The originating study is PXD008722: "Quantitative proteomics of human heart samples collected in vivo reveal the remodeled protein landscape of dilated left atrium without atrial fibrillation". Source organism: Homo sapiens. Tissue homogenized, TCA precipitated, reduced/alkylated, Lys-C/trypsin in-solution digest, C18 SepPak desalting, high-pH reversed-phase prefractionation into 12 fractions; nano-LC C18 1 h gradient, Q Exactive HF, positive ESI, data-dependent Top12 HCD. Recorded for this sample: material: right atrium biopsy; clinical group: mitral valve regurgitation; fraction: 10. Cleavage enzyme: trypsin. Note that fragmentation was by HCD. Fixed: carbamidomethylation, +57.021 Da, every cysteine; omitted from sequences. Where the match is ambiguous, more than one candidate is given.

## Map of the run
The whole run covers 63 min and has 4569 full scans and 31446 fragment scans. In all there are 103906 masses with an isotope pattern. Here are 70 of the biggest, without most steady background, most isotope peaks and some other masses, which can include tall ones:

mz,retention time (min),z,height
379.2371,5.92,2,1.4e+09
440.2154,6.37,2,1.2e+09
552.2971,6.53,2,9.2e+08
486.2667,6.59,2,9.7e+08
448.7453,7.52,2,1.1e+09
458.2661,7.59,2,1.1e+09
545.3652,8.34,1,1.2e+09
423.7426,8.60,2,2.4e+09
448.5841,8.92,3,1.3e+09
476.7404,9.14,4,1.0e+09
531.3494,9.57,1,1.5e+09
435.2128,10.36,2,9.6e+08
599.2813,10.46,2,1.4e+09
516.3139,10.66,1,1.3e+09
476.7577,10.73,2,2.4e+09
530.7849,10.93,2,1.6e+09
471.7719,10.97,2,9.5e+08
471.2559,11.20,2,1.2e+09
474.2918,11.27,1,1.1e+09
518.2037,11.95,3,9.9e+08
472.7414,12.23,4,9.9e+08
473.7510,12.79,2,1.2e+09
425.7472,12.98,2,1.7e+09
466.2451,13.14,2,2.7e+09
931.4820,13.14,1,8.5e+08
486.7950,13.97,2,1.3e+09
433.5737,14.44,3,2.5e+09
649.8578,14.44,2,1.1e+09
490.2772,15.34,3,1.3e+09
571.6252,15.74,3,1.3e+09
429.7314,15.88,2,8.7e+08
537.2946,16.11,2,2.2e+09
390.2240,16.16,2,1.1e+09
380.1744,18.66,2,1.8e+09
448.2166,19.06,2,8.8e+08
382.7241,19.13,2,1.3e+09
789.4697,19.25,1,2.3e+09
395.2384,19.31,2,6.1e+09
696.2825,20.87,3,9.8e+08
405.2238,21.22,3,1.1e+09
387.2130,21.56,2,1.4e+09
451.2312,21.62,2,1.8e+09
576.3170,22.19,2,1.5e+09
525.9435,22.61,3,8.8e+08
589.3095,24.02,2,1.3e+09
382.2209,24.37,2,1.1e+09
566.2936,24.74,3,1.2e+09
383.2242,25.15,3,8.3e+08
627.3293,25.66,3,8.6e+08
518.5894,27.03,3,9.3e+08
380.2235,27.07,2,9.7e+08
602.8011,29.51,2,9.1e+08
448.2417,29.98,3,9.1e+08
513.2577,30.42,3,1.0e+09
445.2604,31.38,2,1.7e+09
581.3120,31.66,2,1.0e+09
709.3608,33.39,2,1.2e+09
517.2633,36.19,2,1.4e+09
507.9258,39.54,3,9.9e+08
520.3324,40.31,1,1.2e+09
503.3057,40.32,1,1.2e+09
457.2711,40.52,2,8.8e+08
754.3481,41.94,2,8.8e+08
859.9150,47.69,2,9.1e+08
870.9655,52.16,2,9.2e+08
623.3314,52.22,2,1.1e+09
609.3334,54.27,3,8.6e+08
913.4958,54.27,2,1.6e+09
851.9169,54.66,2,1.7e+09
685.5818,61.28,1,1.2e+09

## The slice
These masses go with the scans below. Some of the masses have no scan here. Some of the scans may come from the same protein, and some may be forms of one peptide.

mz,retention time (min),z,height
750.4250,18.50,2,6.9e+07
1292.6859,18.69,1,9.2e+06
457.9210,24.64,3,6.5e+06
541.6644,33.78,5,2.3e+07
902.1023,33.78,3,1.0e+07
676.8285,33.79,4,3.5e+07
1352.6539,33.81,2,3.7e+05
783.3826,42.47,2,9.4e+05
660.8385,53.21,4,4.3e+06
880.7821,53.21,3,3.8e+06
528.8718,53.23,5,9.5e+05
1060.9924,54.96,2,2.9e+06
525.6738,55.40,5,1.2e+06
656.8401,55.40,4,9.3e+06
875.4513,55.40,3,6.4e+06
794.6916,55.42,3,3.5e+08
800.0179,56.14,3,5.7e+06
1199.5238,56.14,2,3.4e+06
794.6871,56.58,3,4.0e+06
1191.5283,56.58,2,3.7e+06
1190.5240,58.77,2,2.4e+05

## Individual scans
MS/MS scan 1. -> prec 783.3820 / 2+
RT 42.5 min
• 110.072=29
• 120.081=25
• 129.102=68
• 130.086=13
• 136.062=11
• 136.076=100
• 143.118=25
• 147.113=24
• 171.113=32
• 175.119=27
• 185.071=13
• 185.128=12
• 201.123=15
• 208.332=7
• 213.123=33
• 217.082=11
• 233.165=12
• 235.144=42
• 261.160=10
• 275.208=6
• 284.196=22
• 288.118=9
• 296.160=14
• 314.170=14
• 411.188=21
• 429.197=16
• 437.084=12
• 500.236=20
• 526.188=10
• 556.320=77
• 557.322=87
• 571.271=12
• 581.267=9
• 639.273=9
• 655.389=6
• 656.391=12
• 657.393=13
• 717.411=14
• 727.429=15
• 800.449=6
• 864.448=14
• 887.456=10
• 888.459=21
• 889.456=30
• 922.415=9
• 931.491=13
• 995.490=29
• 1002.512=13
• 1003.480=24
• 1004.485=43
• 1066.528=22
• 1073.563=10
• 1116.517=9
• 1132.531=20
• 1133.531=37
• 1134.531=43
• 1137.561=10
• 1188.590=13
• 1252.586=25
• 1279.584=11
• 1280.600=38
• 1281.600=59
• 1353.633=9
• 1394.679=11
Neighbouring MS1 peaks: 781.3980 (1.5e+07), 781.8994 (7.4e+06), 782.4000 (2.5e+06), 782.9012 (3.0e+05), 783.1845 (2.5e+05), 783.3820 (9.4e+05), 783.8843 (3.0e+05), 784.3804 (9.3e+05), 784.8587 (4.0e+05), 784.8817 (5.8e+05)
Labelled peaks: 147.113: y1 | 275.208: y2 | 717.411: y6 | 864.448: y7 | 995.490: y8 | 1066.528: y9 | 1137.561: y10 | 1252.586: y11 | 1353.633: y12 | 213.123: b2 | 314.170: b3 | 429.197: b4 | 500.236: b5 | 571.271: b6 | 129.102: y1-H2O | 130.086: y1-NH3 | 800.449: y7-CH4SO | 931.491: y8-CH4SO | 1073.563: y10-CH4SO | 1188.590: y11-CH4SO | 296.160: b3-H2O | 411.188: b4-H2O | 185.128: a2 | 288.118: int TDA
Sequence: (fo)-AITDAAMM(ox)AEELKK
Estimated confidence: very likely, 85%
Lower-ranked matches: none of these (long shot, 15%)

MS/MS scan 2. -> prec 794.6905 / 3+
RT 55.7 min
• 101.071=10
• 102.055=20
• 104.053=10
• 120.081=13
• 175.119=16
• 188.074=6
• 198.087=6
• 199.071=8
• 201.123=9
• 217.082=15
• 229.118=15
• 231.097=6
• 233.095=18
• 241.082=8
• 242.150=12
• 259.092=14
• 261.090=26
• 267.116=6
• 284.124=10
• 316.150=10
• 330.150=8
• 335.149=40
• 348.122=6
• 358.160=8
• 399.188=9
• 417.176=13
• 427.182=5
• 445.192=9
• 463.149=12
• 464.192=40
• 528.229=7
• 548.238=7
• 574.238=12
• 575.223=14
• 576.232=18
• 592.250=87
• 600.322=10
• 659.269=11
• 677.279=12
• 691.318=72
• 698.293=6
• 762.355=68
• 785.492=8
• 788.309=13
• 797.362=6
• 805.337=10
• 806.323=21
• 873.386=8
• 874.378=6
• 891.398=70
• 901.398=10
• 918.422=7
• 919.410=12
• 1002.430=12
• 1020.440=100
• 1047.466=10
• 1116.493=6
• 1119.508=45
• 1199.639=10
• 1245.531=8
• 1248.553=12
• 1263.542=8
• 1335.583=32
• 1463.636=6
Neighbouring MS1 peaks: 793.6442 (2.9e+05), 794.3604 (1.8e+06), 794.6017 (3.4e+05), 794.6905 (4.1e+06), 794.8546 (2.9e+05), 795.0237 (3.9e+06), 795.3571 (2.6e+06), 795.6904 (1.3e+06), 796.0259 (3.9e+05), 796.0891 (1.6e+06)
Labelled peaks: 175.119: y1 | 335.149: y2 | 464.192: y3 | 592.250: y4 | 691.318: y5 | 762.355: y6 | 891.398: y7 | 1020.440: y8 | 1119.508: y9 | 1248.553: y10 | 1335.583: y11 | 1463.636: y12 | 261.090: b2 | 348.122: b3 | 463.149: b4 | 576.232: b5 | 677.279: b6 | 806.323: b7 | 919.410: b8 | 1047.466: b9 | 1263.542: b11 | 574.238: y4-H2O | 575.223: y4-NH3 | 873.386: y7-H2O | 874.378: y7-NH3 | 1002.430: y8-H2O | 659.269: b6-H2O | 788.309: b7-H2O | 901.398: b8-H2O | 1116.493: b10-H2O | 1245.531: b11-H2O | 233.095: a2 | 548.238: a5 | 199.071: int ES-H2O | 201.123: int DL-CO | 217.082: int ES | 229.118: int DL | 231.097: int TQ(deam) | 241.082: int EE-H2O | 242.150: int LQ | 259.092: int EE | 316.150: int SDL | 358.160: int EVE | 445.192: int ESDL | 101.071: imm(Q) | 102.055: imm(E) | 104.053: imm(M)
Sequence: MESDLTQ(deam)LQSEVEEAVQECR
Estimated confidence: very likely, 90%

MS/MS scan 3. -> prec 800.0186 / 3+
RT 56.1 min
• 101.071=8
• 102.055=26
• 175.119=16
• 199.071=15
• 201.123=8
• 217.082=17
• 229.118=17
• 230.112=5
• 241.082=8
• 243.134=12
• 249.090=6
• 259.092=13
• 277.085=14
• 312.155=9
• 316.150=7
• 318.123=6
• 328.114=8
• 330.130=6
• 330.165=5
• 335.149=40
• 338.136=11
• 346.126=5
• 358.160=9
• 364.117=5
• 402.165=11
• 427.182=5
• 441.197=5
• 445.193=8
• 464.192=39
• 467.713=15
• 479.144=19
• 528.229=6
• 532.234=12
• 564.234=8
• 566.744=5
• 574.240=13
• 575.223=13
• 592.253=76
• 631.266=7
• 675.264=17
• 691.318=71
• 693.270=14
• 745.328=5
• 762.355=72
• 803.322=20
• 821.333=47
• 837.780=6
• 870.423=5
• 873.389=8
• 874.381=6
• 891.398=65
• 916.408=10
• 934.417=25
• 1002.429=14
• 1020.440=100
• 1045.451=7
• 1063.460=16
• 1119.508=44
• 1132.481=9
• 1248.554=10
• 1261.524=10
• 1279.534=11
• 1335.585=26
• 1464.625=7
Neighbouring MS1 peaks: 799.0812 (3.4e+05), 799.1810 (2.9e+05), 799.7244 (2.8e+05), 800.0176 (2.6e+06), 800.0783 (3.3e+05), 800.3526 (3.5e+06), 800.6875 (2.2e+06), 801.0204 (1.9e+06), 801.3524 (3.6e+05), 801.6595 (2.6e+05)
Relative to scan 2, the neutral mass is about 15.98 Da heavier. Shared peaks include that scan's y4, y5, y6, y7, y8, y9, y10 and y11. Shifted by that mass: scan 2's b4 to 479.144, b6 to 693.270, b9 to 1063.460, b11 to 1279.534.
Labelled peaks: 175.119: y1 | 335.149: y2 | 464.192: y3 | 592.253: y4 | 691.318: y5 | 762.355: y6 | 891.398: y7 | 1020.440: y8 | 1119.508: y9 | 1248.554: y10 | 1335.585: y11 | 1464.625: y12 | 277.085: b2 | 364.117: b3 | 479.144: b4 | 693.270: b6 | 821.333: b7 | 934.417: b8 | 1063.460: b9 | 1279.534: b11 | 318.123: y2-NH3 | 574.240: y4-H2O | 575.223: y4-NH3 | 745.328: y6-NH3 | 873.389: y7-H2O | 1002.429: y8-H2O | 528.229: b5-CH4SO | 675.264: b6-H2O | 803.322: b7-H2O | 870.423: b8-CH4SO | 916.408: b8-H2O | 1045.451: b9-H2O | 1132.481: b10-H2O | 1261.524: b11-H2O | 249.090: a2 | 199.071: int ES-H2O | 201.123: int DL-CO | 217.082: int ES | 229.118: int DL | 230.112: int TQ | 241.082: int EE-H2O | 243.134: int LQ(deam) | 259.092: int EE | 312.155: int DLT-H2O | 316.150: int SDL | 328.114: int Q(deam)SE-H2O | 330.130: int EEA | 330.165: int DLT | 346.126: int Q(deam)SE | 358.160: int EVE | 445.193: int ESDL | 101.071: imm(Q) | 102.055: imm(E)
Sequence: M(ox)ESDLTQLQ(deam)SEVEEAVQECR
Estimated confidence: near certain, 99%

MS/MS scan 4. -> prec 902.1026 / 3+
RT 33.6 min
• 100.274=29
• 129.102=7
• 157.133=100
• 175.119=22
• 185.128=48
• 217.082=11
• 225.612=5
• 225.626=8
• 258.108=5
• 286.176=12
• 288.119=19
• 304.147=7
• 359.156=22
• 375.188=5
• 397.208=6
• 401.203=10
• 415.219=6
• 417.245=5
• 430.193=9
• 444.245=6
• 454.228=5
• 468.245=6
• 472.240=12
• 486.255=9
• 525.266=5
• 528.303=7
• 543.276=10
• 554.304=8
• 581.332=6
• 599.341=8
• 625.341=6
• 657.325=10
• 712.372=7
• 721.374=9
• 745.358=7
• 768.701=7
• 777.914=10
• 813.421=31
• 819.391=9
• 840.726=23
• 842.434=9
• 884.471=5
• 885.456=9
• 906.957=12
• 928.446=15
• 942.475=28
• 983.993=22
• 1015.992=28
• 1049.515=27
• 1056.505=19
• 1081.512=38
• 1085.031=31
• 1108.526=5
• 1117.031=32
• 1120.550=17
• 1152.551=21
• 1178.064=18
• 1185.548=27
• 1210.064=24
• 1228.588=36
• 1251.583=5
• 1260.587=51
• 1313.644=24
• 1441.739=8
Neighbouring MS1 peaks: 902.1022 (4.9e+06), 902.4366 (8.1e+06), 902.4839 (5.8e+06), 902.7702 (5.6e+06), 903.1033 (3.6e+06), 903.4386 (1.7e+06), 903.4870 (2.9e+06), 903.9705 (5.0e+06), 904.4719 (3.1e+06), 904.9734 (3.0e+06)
Labelled peaks: 175.119: y1 | 417.245: y3 | 554.304: y4 | 625.341: y5 | 712.372: y6 | 813.421: y7 | 928.446: y8 | 1056.505: y9 | 1185.548: y10 | 1313.644: y11 | 657.325: y11++ | 1441.739: y12 | 721.374: y12++ | 777.914: y13++ | 842.434: y14++ | 906.957: y15++ | 942.475: y16++ | 1015.992: y17++ | 1081.512: y18++ | 1117.031: y19++ | 1152.551: y20++ | 1210.064: y21++ | 1260.587: y22++ | 840.726: y22+++ | 185.128: b2 | 286.176: b3 | 401.203: b4 | 472.240: b5 | 543.276: b6 | 983.993: y17-CH4SO++ | 1049.515: y18-CH4SO++ | 1085.031: y19-CH4SO++ | 1108.526: y19-NH3++ | 1120.550: y20-CH4SO++ | 1178.064: y21-CH4SO++ | 1228.588: y22-CH4SO++ | 1251.583: y22-H2O++ | 454.228: b5-H2O | 525.266: b6-H2O | 157.133: a2 | 444.245: a5 | 217.082: int TD | 258.108: int EQ | 288.119: int TDA | 359.156: int TDAA
Sequence: AITDAAMM(ox)AEELKKEQDTSAHLER
Estimated confidence: near certain, 98%

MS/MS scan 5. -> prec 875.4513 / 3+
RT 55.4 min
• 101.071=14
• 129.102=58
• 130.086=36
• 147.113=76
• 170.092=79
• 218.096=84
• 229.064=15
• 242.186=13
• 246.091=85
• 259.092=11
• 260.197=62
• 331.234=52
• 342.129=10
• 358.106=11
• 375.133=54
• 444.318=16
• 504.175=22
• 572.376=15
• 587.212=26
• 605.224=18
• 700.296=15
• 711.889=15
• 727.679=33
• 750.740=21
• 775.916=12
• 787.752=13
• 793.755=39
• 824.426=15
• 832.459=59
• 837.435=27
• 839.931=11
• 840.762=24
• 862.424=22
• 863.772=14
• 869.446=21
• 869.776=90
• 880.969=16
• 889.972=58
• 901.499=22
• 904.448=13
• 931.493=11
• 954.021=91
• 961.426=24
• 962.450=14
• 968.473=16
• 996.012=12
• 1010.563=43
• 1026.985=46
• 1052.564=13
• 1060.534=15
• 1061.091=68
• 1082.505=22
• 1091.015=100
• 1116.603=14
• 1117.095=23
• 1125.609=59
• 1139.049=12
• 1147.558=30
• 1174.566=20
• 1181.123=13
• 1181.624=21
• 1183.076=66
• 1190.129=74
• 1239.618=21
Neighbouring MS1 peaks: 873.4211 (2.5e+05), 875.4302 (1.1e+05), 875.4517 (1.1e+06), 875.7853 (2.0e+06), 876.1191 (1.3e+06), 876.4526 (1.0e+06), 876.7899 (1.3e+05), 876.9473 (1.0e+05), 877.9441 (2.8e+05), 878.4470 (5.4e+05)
Labelled peaks: 147.113: y1 | 260.197: y2 | 331.234: y3 | 444.318: y4 | 572.376: y5 | 901.499: y8 | 711.889: y12++ | 775.916: y13++ | 832.459: y14++ | 889.972: y15++ | 954.021: y16++ | 1010.563: y17++ | 1061.091: y18++ | 1125.609: y19++ | 750.740: y19+++ | 1190.129: y20++ | 793.755: y20+++ | 837.435: y21+++ | 246.091: b2 | 375.133: b3 | 504.175: b4 | 605.224: b5 | 961.426: b8 | 862.424: b14++ | 1026.985: b17++ | 1091.015: b18++ | 1147.558: b19++ | 1183.076: b20++ | 1239.618: b21++ | 129.102: y1-H2O | 130.086: y1-NH3 | 242.186: y2-H2O | 880.969: y15-H2O++ | 1052.564: y18-NH3++ | 1116.603: y19-H2O++ | 1117.095: y19-NH3++ | 1181.123: y20-H2O++ | 1181.624: y20-NH3++ | 229.064: b2-NH3 | 358.106: b3-NH3 | 587.212: b5-H2O | 700.296: b6-H2O | 1082.505: b18-NH3++ | 1139.049: b19-NH3++ | 1174.566: b20-NH3++ | 218.096: a2 | 869.446: prec-H2O+++ | 869.776: prec-NH3+++ | 259.092: int EQ(deam) | 101.071: imm(Q)
Sequence: NMEQ(deam)TIKDLQHRLDEAEQIALK
Estimated confidence: near certain, 99%

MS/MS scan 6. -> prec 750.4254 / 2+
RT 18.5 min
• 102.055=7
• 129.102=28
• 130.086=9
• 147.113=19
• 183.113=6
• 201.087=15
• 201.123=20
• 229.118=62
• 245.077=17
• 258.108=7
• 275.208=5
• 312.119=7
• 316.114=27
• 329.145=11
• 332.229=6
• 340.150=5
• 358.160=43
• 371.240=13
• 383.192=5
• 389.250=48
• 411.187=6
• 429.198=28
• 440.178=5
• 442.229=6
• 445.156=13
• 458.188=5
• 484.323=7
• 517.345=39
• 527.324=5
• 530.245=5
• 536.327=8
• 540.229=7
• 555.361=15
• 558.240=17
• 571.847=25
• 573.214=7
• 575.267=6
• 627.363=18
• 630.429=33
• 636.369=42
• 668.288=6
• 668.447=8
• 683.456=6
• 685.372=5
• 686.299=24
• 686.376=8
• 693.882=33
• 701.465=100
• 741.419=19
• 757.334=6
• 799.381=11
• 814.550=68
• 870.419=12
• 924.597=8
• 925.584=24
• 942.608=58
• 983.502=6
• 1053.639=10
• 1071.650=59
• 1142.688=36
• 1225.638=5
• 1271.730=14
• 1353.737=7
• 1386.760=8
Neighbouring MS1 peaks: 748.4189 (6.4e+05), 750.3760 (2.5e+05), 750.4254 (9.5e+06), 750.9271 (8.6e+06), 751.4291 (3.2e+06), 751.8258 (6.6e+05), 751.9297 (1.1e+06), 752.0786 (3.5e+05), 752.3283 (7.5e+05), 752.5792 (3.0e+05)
Labelled peaks: 147.113: y1 | 275.208: y2 | 332.229: y3 | 389.250: y4 | 517.345: y5 | 630.429: y6 | 701.465: y7 | 814.550: y8 | 942.608: y9 | 1071.650: y10 | 536.327: y10++ | 1142.688: y11 | 571.847: y11++ | 1271.730: y12 | 636.369: y12++ | 1386.760: y13 | 693.882: y13++ | 229.118: b2 | 358.160: b3 | 429.198: b4 | 558.240: b5 | 686.299: b6 | 799.381: b7 | 870.419: b8 | 983.502: b9 | 1225.638: b12 | 1353.737: b13 | 129.102: y1-H2O | 130.086: y1-NH3 | 371.240: y4-H2O | 925.584: y9-NH3 | 1053.639: y10-H2O | 527.324: y10-H2O++ | 627.363: y12-H2O++ | 685.372: y13-NH3++ | 340.150: b3-H2O | 411.187: b4-H2O | 540.229: b5-H2O | 668.288: b6-H2O | 201.123: a2 | 530.245: a5 | 741.419: prec-H2O++ | 201.087: int EA | 245.077: int DE | 258.108: int EQ | 316.114: int DEA | 329.145: int AEQ | 442.229: int AEQL | 445.156: int DEAE | 458.188: int EAEQ | 102.055: imm(E)
Sequence: LDEAEQLALKGGKK
Estimated confidence: toss-up, 50%
Lower-ranked matches: LDEAEQIALKGGKK (toss-up, 50%)

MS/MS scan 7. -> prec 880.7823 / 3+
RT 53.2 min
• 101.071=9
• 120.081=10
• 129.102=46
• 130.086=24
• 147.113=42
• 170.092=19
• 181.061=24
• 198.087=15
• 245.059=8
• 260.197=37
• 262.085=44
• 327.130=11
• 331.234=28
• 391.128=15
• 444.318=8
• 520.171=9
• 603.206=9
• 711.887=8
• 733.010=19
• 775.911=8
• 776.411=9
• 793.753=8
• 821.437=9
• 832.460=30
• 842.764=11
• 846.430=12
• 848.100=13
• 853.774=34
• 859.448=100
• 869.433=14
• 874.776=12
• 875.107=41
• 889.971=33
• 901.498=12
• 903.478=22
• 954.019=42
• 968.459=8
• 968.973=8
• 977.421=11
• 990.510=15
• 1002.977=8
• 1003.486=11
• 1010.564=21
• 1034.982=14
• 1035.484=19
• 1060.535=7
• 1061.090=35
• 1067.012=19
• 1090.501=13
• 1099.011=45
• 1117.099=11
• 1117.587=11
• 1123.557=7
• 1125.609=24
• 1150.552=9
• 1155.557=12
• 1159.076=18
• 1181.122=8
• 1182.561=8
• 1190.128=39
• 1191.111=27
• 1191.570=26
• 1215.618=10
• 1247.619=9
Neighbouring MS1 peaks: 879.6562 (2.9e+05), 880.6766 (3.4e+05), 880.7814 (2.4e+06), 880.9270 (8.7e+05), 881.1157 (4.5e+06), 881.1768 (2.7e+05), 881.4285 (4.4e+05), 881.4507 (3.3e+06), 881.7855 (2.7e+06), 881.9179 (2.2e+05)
Relative to scan 5, this peptide measures about 15.99 Da heavier. Recurring here: scan 5's y14++, y15++, y16++, y17++, y18++, y19++, y20++ and y20+++. Moved by the same mass, divided by the ion's charge: scan 5's b2 to 262.085, b3 to 391.128, b4 to 520.171, b8 to 977.421, b17++ to 1034.982.
Labelled peaks: 147.113: y1 | 260.197: y2 | 331.234: y3 | 444.318: y4 | 901.498: y8 | 711.887: y12++ | 775.911: y13++ | 832.460: y14++ | 889.971: y15++ | 954.019: y16++ | 1010.564: y17++ | 1061.090: y18++ | 1125.609: y19++ | 1190.128: y20++ | 793.753: y20+++ | 842.764: y21+++ | 262.085: b2 | 391.128: b3 | 520.171: b4 | 977.421: b8 | 1090.501: b9 | 1034.982: b17++ | 1099.011: b18++ | 1155.557: b19++ | 1247.619: b21++ | 129.102: y1-H2O | 130.086: y1-NH3 | 1117.099: y19-NH3++ | 1181.122: y20-H2O++ | 198.087: b2-CH4SO | 245.059: b2-NH3 | 327.130: b3-CH4SO | 603.206: b5-H2O | 1182.561: b20-NH3++ | 859.448: prec-CH4SO+++ | 874.776: prec-H2O+++ | 875.107: prec-NH3+++ | 101.071: imm(Q) | 776.411: y13++ 13C | 1035.484: b17++ 13C
Sequence: NM(ox)EQ(deam)TIKDLQHRLDEAEQIALK
Estimated confidence: near certain, 99%

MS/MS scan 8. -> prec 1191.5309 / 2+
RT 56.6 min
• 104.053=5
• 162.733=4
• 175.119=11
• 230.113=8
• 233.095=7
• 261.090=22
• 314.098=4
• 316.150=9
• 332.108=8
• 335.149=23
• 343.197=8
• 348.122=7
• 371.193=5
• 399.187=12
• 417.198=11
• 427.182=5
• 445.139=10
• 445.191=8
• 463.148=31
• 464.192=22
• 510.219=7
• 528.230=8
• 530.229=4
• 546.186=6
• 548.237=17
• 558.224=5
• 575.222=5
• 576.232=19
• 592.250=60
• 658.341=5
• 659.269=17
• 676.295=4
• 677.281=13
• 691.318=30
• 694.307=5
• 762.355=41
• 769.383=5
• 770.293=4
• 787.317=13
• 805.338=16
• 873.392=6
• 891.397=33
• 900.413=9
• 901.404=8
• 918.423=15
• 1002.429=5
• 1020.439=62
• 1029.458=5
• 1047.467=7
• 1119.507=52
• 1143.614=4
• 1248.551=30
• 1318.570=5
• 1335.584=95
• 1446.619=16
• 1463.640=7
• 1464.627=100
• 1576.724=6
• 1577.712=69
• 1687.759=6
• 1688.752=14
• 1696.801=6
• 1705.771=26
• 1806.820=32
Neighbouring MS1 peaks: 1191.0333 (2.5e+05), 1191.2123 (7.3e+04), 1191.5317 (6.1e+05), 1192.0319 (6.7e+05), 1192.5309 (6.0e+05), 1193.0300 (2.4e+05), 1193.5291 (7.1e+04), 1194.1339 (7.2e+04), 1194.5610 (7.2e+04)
The same neutral mass as scan 2, in a different charge state. A modification may sit on another residue here, which would move the fragments between the two sites. Recurring here: that scan's y4, y5, y6, y7, y8, y9, y10 and y11.
Labelled peaks: 175.119: y1 | 335.149: y2 | 464.192: y3 | 592.250: y4 | 691.318: y5 | 762.355: y6 | 891.397: y7 | 1020.439: y8 | 1119.507: y9 | 1248.551: y10 | 1335.584: y11 | 1464.627: y12 | 1577.712: y13 | 1705.771: y14 | 1806.820: y15 | 261.090: b2 | 348.122: b3 | 463.148: b4 | 576.232: b5 | 677.281: b6 | 805.338: b7 | 918.423: b8 | 1047.467: b9 | 575.222: y4-NH3 | 873.392: y7-H2O | 1002.429: y8-H2O | 1446.619: y12-H2O | 1687.759: y14-H2O | 1688.752: y14-NH3 | 445.139: b4-H2O | 558.224: b5-H2O | 659.269: b6-H2O | 900.413: b8-H2O | 901.404: b8-NH3 | 1029.458: b9-H2O | 233.095: a2 | 548.237: a5 | 230.113: int TQ | 314.098: int ESD-H2O | 316.150: int SDL | 332.108: int ESD | 343.197: int LTQ | 371.193: int QLQ(deam) | 417.198: int SDLT | 445.191: int ESDL | 104.053: imm(M)
Sequence: MESDLTQLQ(deam)SEVEEAVQECR
Estimated confidence: near certain, 99%

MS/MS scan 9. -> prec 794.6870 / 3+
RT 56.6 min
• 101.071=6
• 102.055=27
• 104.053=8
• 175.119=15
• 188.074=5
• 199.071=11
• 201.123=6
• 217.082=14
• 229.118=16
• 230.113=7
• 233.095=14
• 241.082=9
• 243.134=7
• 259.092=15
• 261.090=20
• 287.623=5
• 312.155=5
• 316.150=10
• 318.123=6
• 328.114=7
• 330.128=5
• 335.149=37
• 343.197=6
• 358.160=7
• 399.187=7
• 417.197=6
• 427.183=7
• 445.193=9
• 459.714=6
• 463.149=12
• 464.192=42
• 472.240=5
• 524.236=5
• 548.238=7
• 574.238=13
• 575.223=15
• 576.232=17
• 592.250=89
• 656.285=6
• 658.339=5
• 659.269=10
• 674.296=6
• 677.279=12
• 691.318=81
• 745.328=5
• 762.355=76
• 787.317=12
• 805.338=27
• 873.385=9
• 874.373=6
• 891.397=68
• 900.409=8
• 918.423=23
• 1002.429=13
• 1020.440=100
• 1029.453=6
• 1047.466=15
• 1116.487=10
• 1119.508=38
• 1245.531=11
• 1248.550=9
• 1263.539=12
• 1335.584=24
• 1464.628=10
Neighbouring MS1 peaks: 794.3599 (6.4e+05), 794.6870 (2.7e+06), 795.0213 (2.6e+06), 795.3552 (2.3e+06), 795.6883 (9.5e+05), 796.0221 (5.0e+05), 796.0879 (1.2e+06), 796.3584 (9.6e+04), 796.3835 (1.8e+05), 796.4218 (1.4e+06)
The same neutral mass as scan 8, in a different charge state and at about the same time. Shared peaks include scan 8's y5, y6, y7, y8, y9, y10, y11 and y12.
Labelled peaks: 175.119: y1 | 335.149: y2 | 464.192: y3 | 592.250: y4 | 691.318: y5 | 762.355: y6 | 891.397: y7 | 1020.440: y8 | 1119.508: y9 | 1248.550: y10 | 1335.584: y11 | 1464.628: y12 | 261.090: b2 | 463.149: b4 | 576.232: b5 | 677.279: b6 | 805.338: b7 | 918.423: b8 | 1047.466: b9 | 1263.539: b11 | 318.123: y2-NH3 | 574.238: y4-H2O | 575.223: y4-NH3 | 287.623: y4-H2O++ | 674.296: y5-NH3 | 745.328: y6-NH3 | 873.385: y7-H2O | 874.373: y7-NH3 | 1002.429: y8-H2O | 659.269: b6-H2O | 900.409: b8-H2O | 1029.453: b9-H2O | 1116.487: b10-H2O | 1245.531: b11-H2O | 233.095: a2 | 548.238: a5 | 199.071: int ES-H2O | 201.123: int DL-CO | 217.082: int ES | 229.118: int DL | 230.113: int TQ | 241.082: int EE-H2O | 243.134: int LQ(deam) | 259.092: int EE | 316.150: int SDL | 330.128: int EEA | 343.197: int LTQ | 358.160: int EVE | 417.197: int SDLT | 445.193: int ESDL | 472.240: int TQLQ(deam) | 101.071: imm(Q) | 102.055: imm(E) | 104.053: imm(M)
Sequence: MESDLTQLQ(deam)SEVEEAVQECR
Estimated confidence: near certain, 99%

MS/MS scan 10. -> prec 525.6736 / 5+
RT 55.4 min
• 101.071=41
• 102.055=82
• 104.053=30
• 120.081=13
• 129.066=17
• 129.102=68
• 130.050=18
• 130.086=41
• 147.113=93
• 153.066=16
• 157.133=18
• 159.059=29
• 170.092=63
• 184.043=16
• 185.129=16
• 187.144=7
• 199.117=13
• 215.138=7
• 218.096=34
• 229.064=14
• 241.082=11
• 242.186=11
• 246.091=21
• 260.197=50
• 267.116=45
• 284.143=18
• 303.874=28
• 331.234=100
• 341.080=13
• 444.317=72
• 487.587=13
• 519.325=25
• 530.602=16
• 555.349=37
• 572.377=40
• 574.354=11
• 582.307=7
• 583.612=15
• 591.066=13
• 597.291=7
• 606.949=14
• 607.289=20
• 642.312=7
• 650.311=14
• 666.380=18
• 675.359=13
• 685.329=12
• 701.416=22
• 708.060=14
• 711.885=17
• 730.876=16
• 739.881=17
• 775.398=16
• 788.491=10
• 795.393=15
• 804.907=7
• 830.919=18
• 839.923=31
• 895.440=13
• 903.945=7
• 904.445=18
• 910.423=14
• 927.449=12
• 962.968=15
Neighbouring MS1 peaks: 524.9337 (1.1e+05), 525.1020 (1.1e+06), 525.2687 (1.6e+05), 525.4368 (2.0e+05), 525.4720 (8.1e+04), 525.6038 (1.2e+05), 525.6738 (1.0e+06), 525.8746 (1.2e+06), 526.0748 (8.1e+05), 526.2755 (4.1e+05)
Labelled peaks: 147.113: y1 | 260.197: y2 | 331.234: y3 | 444.317: y4 | 572.377: y5 | 701.416: y6 | 711.885: y12++ | 246.091: b2 | 804.907: b13++ | 129.102: y1-H2O | 130.086: y1-NH3 | 242.186: y2-H2O | 555.349: y5-NH3 | 229.064: b2-NH3 | 218.096: a2 | 101.071: imm(Q) | 102.055: imm(E) | 104.053: imm(M)
Sequence: NMEQ(deam)TIKDLQHRLDEAEQIALK
Estimated confidence: toss-up, 45%
Lower-ranked matches: NMEQTIKDLQ(deam)HRLDEAEQIALK (long shot, 35%); none of these (long shot, 20%)

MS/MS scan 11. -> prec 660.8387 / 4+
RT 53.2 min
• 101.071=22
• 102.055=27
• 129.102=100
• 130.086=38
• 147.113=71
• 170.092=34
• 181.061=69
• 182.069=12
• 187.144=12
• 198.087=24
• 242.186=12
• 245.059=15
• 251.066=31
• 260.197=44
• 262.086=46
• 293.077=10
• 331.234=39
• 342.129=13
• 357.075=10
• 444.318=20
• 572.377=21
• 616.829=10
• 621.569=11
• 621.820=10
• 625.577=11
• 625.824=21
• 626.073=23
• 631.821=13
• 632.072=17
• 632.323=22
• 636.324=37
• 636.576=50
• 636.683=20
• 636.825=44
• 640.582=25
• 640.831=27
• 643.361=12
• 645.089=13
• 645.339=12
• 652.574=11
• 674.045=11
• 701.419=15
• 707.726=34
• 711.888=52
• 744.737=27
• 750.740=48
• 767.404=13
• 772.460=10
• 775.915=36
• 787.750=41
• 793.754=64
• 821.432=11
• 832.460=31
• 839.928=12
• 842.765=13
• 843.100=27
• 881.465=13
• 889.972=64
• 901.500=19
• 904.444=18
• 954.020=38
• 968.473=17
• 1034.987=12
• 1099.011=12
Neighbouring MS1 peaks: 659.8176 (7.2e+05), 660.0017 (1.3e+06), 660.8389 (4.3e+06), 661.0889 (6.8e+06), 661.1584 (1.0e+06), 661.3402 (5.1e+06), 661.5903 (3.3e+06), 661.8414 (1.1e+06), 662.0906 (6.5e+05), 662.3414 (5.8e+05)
Same neutral mass as scan 7, at another charge and at about the same time. The peaks in common include that scan's y8, y12++, y13++, y14++, y15++, y16++, y20+++ and y21+++.
Labelled peaks: 147.113: y1 | 260.197: y2 | 331.234: y3 | 444.318: y4 | 572.377: y5 | 701.419: y6 | 772.460: y7 | 901.500: y8 | 643.361: y11++ | 711.888: y12++ | 775.915: y13++ | 832.460: y14++ | 889.972: y15++ | 954.020: y16++ | 674.045: y17+++ | 707.726: y18+++ | 750.740: y19+++ | 793.754: y20+++ | 842.765: y21+++ | 632.323: y21++++ | 262.086: b2 | 1034.987: b17++ | 1099.011: b18++ | 129.102: y1-H2O | 130.086: y1-NH3 | 242.186: y2-H2O | 767.404: y13-NH3++ | 881.465: y15-NH3++ | 198.087: b2-CH4SO | 245.059: b2-NH3 | 101.071: imm(Q) | 102.055: imm(E) | 843.100: y21+++ 13C
Sequence: NM(ox)EQ(deam)TIKDLQHRLDEAEQIALK
Estimated confidence: very likely, 90%

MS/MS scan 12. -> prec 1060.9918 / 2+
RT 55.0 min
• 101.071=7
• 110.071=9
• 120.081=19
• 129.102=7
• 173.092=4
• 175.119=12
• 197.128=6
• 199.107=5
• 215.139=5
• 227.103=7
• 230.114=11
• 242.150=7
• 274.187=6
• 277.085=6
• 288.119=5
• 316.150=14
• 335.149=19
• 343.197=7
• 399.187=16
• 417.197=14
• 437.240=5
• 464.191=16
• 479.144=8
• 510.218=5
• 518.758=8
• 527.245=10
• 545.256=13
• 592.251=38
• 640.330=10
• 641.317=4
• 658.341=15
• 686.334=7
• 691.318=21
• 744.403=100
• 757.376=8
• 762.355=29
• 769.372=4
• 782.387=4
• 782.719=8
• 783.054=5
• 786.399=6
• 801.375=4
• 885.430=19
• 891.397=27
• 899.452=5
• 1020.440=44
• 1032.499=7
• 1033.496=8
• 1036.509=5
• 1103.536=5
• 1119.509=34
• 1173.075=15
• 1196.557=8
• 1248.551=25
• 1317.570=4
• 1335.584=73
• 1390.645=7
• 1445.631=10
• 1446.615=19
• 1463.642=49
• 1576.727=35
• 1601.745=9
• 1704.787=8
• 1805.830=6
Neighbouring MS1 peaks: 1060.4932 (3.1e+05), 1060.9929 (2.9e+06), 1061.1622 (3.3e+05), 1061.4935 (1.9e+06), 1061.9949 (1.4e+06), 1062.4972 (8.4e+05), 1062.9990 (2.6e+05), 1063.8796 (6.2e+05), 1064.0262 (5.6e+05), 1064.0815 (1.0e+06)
Relative to scan 9, the neutral mass is about 261.07 Da lighter. Recurring here: that scan's y4, y5, y6, y7, y8, y9, y10 and y11. Shifted by that mass: that scan's b9 to 786.399 (b7 here).
Labelled peaks: 175.119: y1 | 335.149: y2 | 464.191: y3 | 592.251: y4 | 691.318: y5 | 762.355: y6 | 891.397: y7 | 1020.440: y8 | 1119.509: y9 | 1248.551: y10 | 1335.584: y11 | 1463.642: y12 | 1576.727: y13 | 1704.787: y14 | 1805.830: y15 | 316.150: b3 | 417.197: b4 | 545.256: b5 | 658.341: b6 | 786.399: b7 | 1317.570: y11-H2O | 1445.631: y12-H2O | 1446.615: y12-NH3 | 399.187: b4-H2O | 527.245: b5-H2O | 640.330: b6-H2O | 641.317: b6-NH3 | 769.372: b7-NH3 | 197.128: int LT-H2O | 215.139: int LT | 230.114: int TQ | 242.150: int QL | 343.197: int LTQ | 101.071: imm(Q)
Sequence: SDLTQLQSEVEEAVQECR
Estimated confidence: near certain, 99%

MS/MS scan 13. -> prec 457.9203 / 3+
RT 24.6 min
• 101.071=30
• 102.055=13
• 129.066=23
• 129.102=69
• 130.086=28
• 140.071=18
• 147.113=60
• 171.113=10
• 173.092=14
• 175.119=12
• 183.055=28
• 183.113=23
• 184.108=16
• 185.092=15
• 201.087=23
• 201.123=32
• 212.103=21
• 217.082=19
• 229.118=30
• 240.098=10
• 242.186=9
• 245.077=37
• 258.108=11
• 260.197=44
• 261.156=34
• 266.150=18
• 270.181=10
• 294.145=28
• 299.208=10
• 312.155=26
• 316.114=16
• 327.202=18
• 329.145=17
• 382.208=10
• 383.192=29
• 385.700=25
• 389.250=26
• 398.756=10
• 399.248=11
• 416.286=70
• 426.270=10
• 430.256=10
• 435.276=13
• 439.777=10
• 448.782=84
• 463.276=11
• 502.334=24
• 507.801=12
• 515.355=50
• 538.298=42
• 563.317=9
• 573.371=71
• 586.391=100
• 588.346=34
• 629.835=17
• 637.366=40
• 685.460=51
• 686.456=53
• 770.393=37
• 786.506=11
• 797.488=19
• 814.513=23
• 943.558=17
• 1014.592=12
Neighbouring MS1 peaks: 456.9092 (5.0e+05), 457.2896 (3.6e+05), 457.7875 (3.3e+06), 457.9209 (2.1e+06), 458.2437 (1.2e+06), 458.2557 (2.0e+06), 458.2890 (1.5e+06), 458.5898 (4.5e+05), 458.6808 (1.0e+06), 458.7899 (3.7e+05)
Labelled peaks: 147.113: y1 | 261.156: y3 | 389.250: y4 | 502.334: y5 | 573.371: y6 | 686.456: y7 | 814.513: y8 | 943.558: y9 | 1014.592: y10 | 507.801: y10++ | 629.835: y12++ | 229.118: b2 | 129.102: y1-H2O | 130.086: y1-NH3 | 797.488: y8-NH3 | 399.248: y8-NH3++ | 463.276: y9-H2O++ | 563.317: y11-H2O++ | 201.123: a2 | 299.208: int LKG | 316.114: int DEA | 329.145: int AEQ | 426.270: int QLAL | 101.071: imm(Q) | 102.055: imm(E)
Sequence: LDEAEQLALKGGK
Estimated confidence: toss-up, 50%
Lower-ranked matches: LDEAEQIALKGGK (toss-up, 50%)

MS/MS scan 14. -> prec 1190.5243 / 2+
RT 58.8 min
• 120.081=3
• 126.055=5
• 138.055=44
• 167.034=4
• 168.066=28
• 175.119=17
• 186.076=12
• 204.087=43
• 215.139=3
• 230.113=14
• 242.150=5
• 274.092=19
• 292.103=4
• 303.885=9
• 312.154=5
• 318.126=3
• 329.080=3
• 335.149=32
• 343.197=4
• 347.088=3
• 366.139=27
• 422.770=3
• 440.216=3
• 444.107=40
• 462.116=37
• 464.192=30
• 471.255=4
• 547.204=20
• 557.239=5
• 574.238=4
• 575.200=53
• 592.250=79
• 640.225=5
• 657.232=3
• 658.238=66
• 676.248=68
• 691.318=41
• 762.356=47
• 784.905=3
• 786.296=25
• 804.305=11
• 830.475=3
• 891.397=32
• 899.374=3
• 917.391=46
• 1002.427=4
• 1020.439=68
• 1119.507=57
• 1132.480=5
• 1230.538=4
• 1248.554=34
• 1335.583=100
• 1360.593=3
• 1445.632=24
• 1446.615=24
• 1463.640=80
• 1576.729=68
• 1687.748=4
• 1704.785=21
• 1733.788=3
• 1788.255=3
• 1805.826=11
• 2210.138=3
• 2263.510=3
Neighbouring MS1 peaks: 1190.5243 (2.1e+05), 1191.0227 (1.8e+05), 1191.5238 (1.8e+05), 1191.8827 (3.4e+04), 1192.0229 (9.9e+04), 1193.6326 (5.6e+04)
Labelled peaks: -
Sequence: none found

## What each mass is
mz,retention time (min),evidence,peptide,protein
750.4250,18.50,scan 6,LDEAEQLALKGGKK (I or L uncertain),MYH6 (or a close relative)
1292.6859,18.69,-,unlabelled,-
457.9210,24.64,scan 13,LDEAEQLALKGGK (I or L uncertain),MYH6 (or a close relative)
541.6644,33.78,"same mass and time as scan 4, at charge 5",AITDAAMM(ox)AEELKKEQDTSAHLER,MYH6 (or a close relative)
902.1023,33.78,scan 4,AITDAAMM(ox)AEELKKEQDTSAHLER,MYH6 (or a close relative)
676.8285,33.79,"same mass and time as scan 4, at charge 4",AITDAAMM(ox)AEELKKEQDTSAHLER,MYH6 (or a close relative)
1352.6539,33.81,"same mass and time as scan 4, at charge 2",AITDAAMM(ox)AEELKKEQDTSAHLER,MYH6 (or a close relative)
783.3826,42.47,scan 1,(fo)-AITDAAMM(ox)AEELKK,MYH6 (or a close relative)
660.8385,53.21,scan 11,NM(ox)EQ(deam)TIKDLQHRLDEAEQIALK,MYH6 (or a close relative)
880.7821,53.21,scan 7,NM(ox)EQ(deam)TIKDLQHRLDEAEQIALK,MYH6 (or a close relative)
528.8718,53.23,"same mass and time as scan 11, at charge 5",NM(ox)EQ(deam)TIKDLQHRLDEAEQIALK,MYH6 (or a close relative)
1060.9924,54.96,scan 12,SDLTQLQSEVEEAVQECR,MYH6
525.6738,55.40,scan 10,NMEQ(deam)TIKDLQHRLDEAEQIALK (only a guess),"MYH6 (or a close relative), if the peptide is right"
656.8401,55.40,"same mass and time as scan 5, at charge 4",NMEQ(deam)TIKDLQHRLDEAEQIALK,MYH6 (or a close relative)
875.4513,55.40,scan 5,NMEQ(deam)TIKDLQHRLDEAEQIALK,MYH6 (or a close relative)
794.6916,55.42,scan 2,MESDLTQ(deam)LQSEVEEAVQECR,MYH6
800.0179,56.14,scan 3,M(ox)ESDLTQLQ(deam)SEVEEAVQECR,MYH6
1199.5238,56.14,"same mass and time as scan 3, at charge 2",M(ox)ESDLTQLQ(deam)SEVEEAVQECR,MYH6
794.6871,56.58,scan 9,MESDLTQLQ(deam)SEVEEAVQECR,MYH6
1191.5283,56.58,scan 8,MESDLTQLQ(deam)SEVEEAVQECR,MYH6
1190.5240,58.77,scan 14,unlabelled,-

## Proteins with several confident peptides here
- Scans 1, 2, 3, 4, 5, 6, 7, 8, 9, 11, 12 and 13: 7 peptides of Myosin-6 (MYH6, P13533). These scans cover residues 1732-1751, 1760-1783 and 1787-1812 of its 1939 residues. 5 of the peptides could also come from a close relative. Scan 10 may belong here too.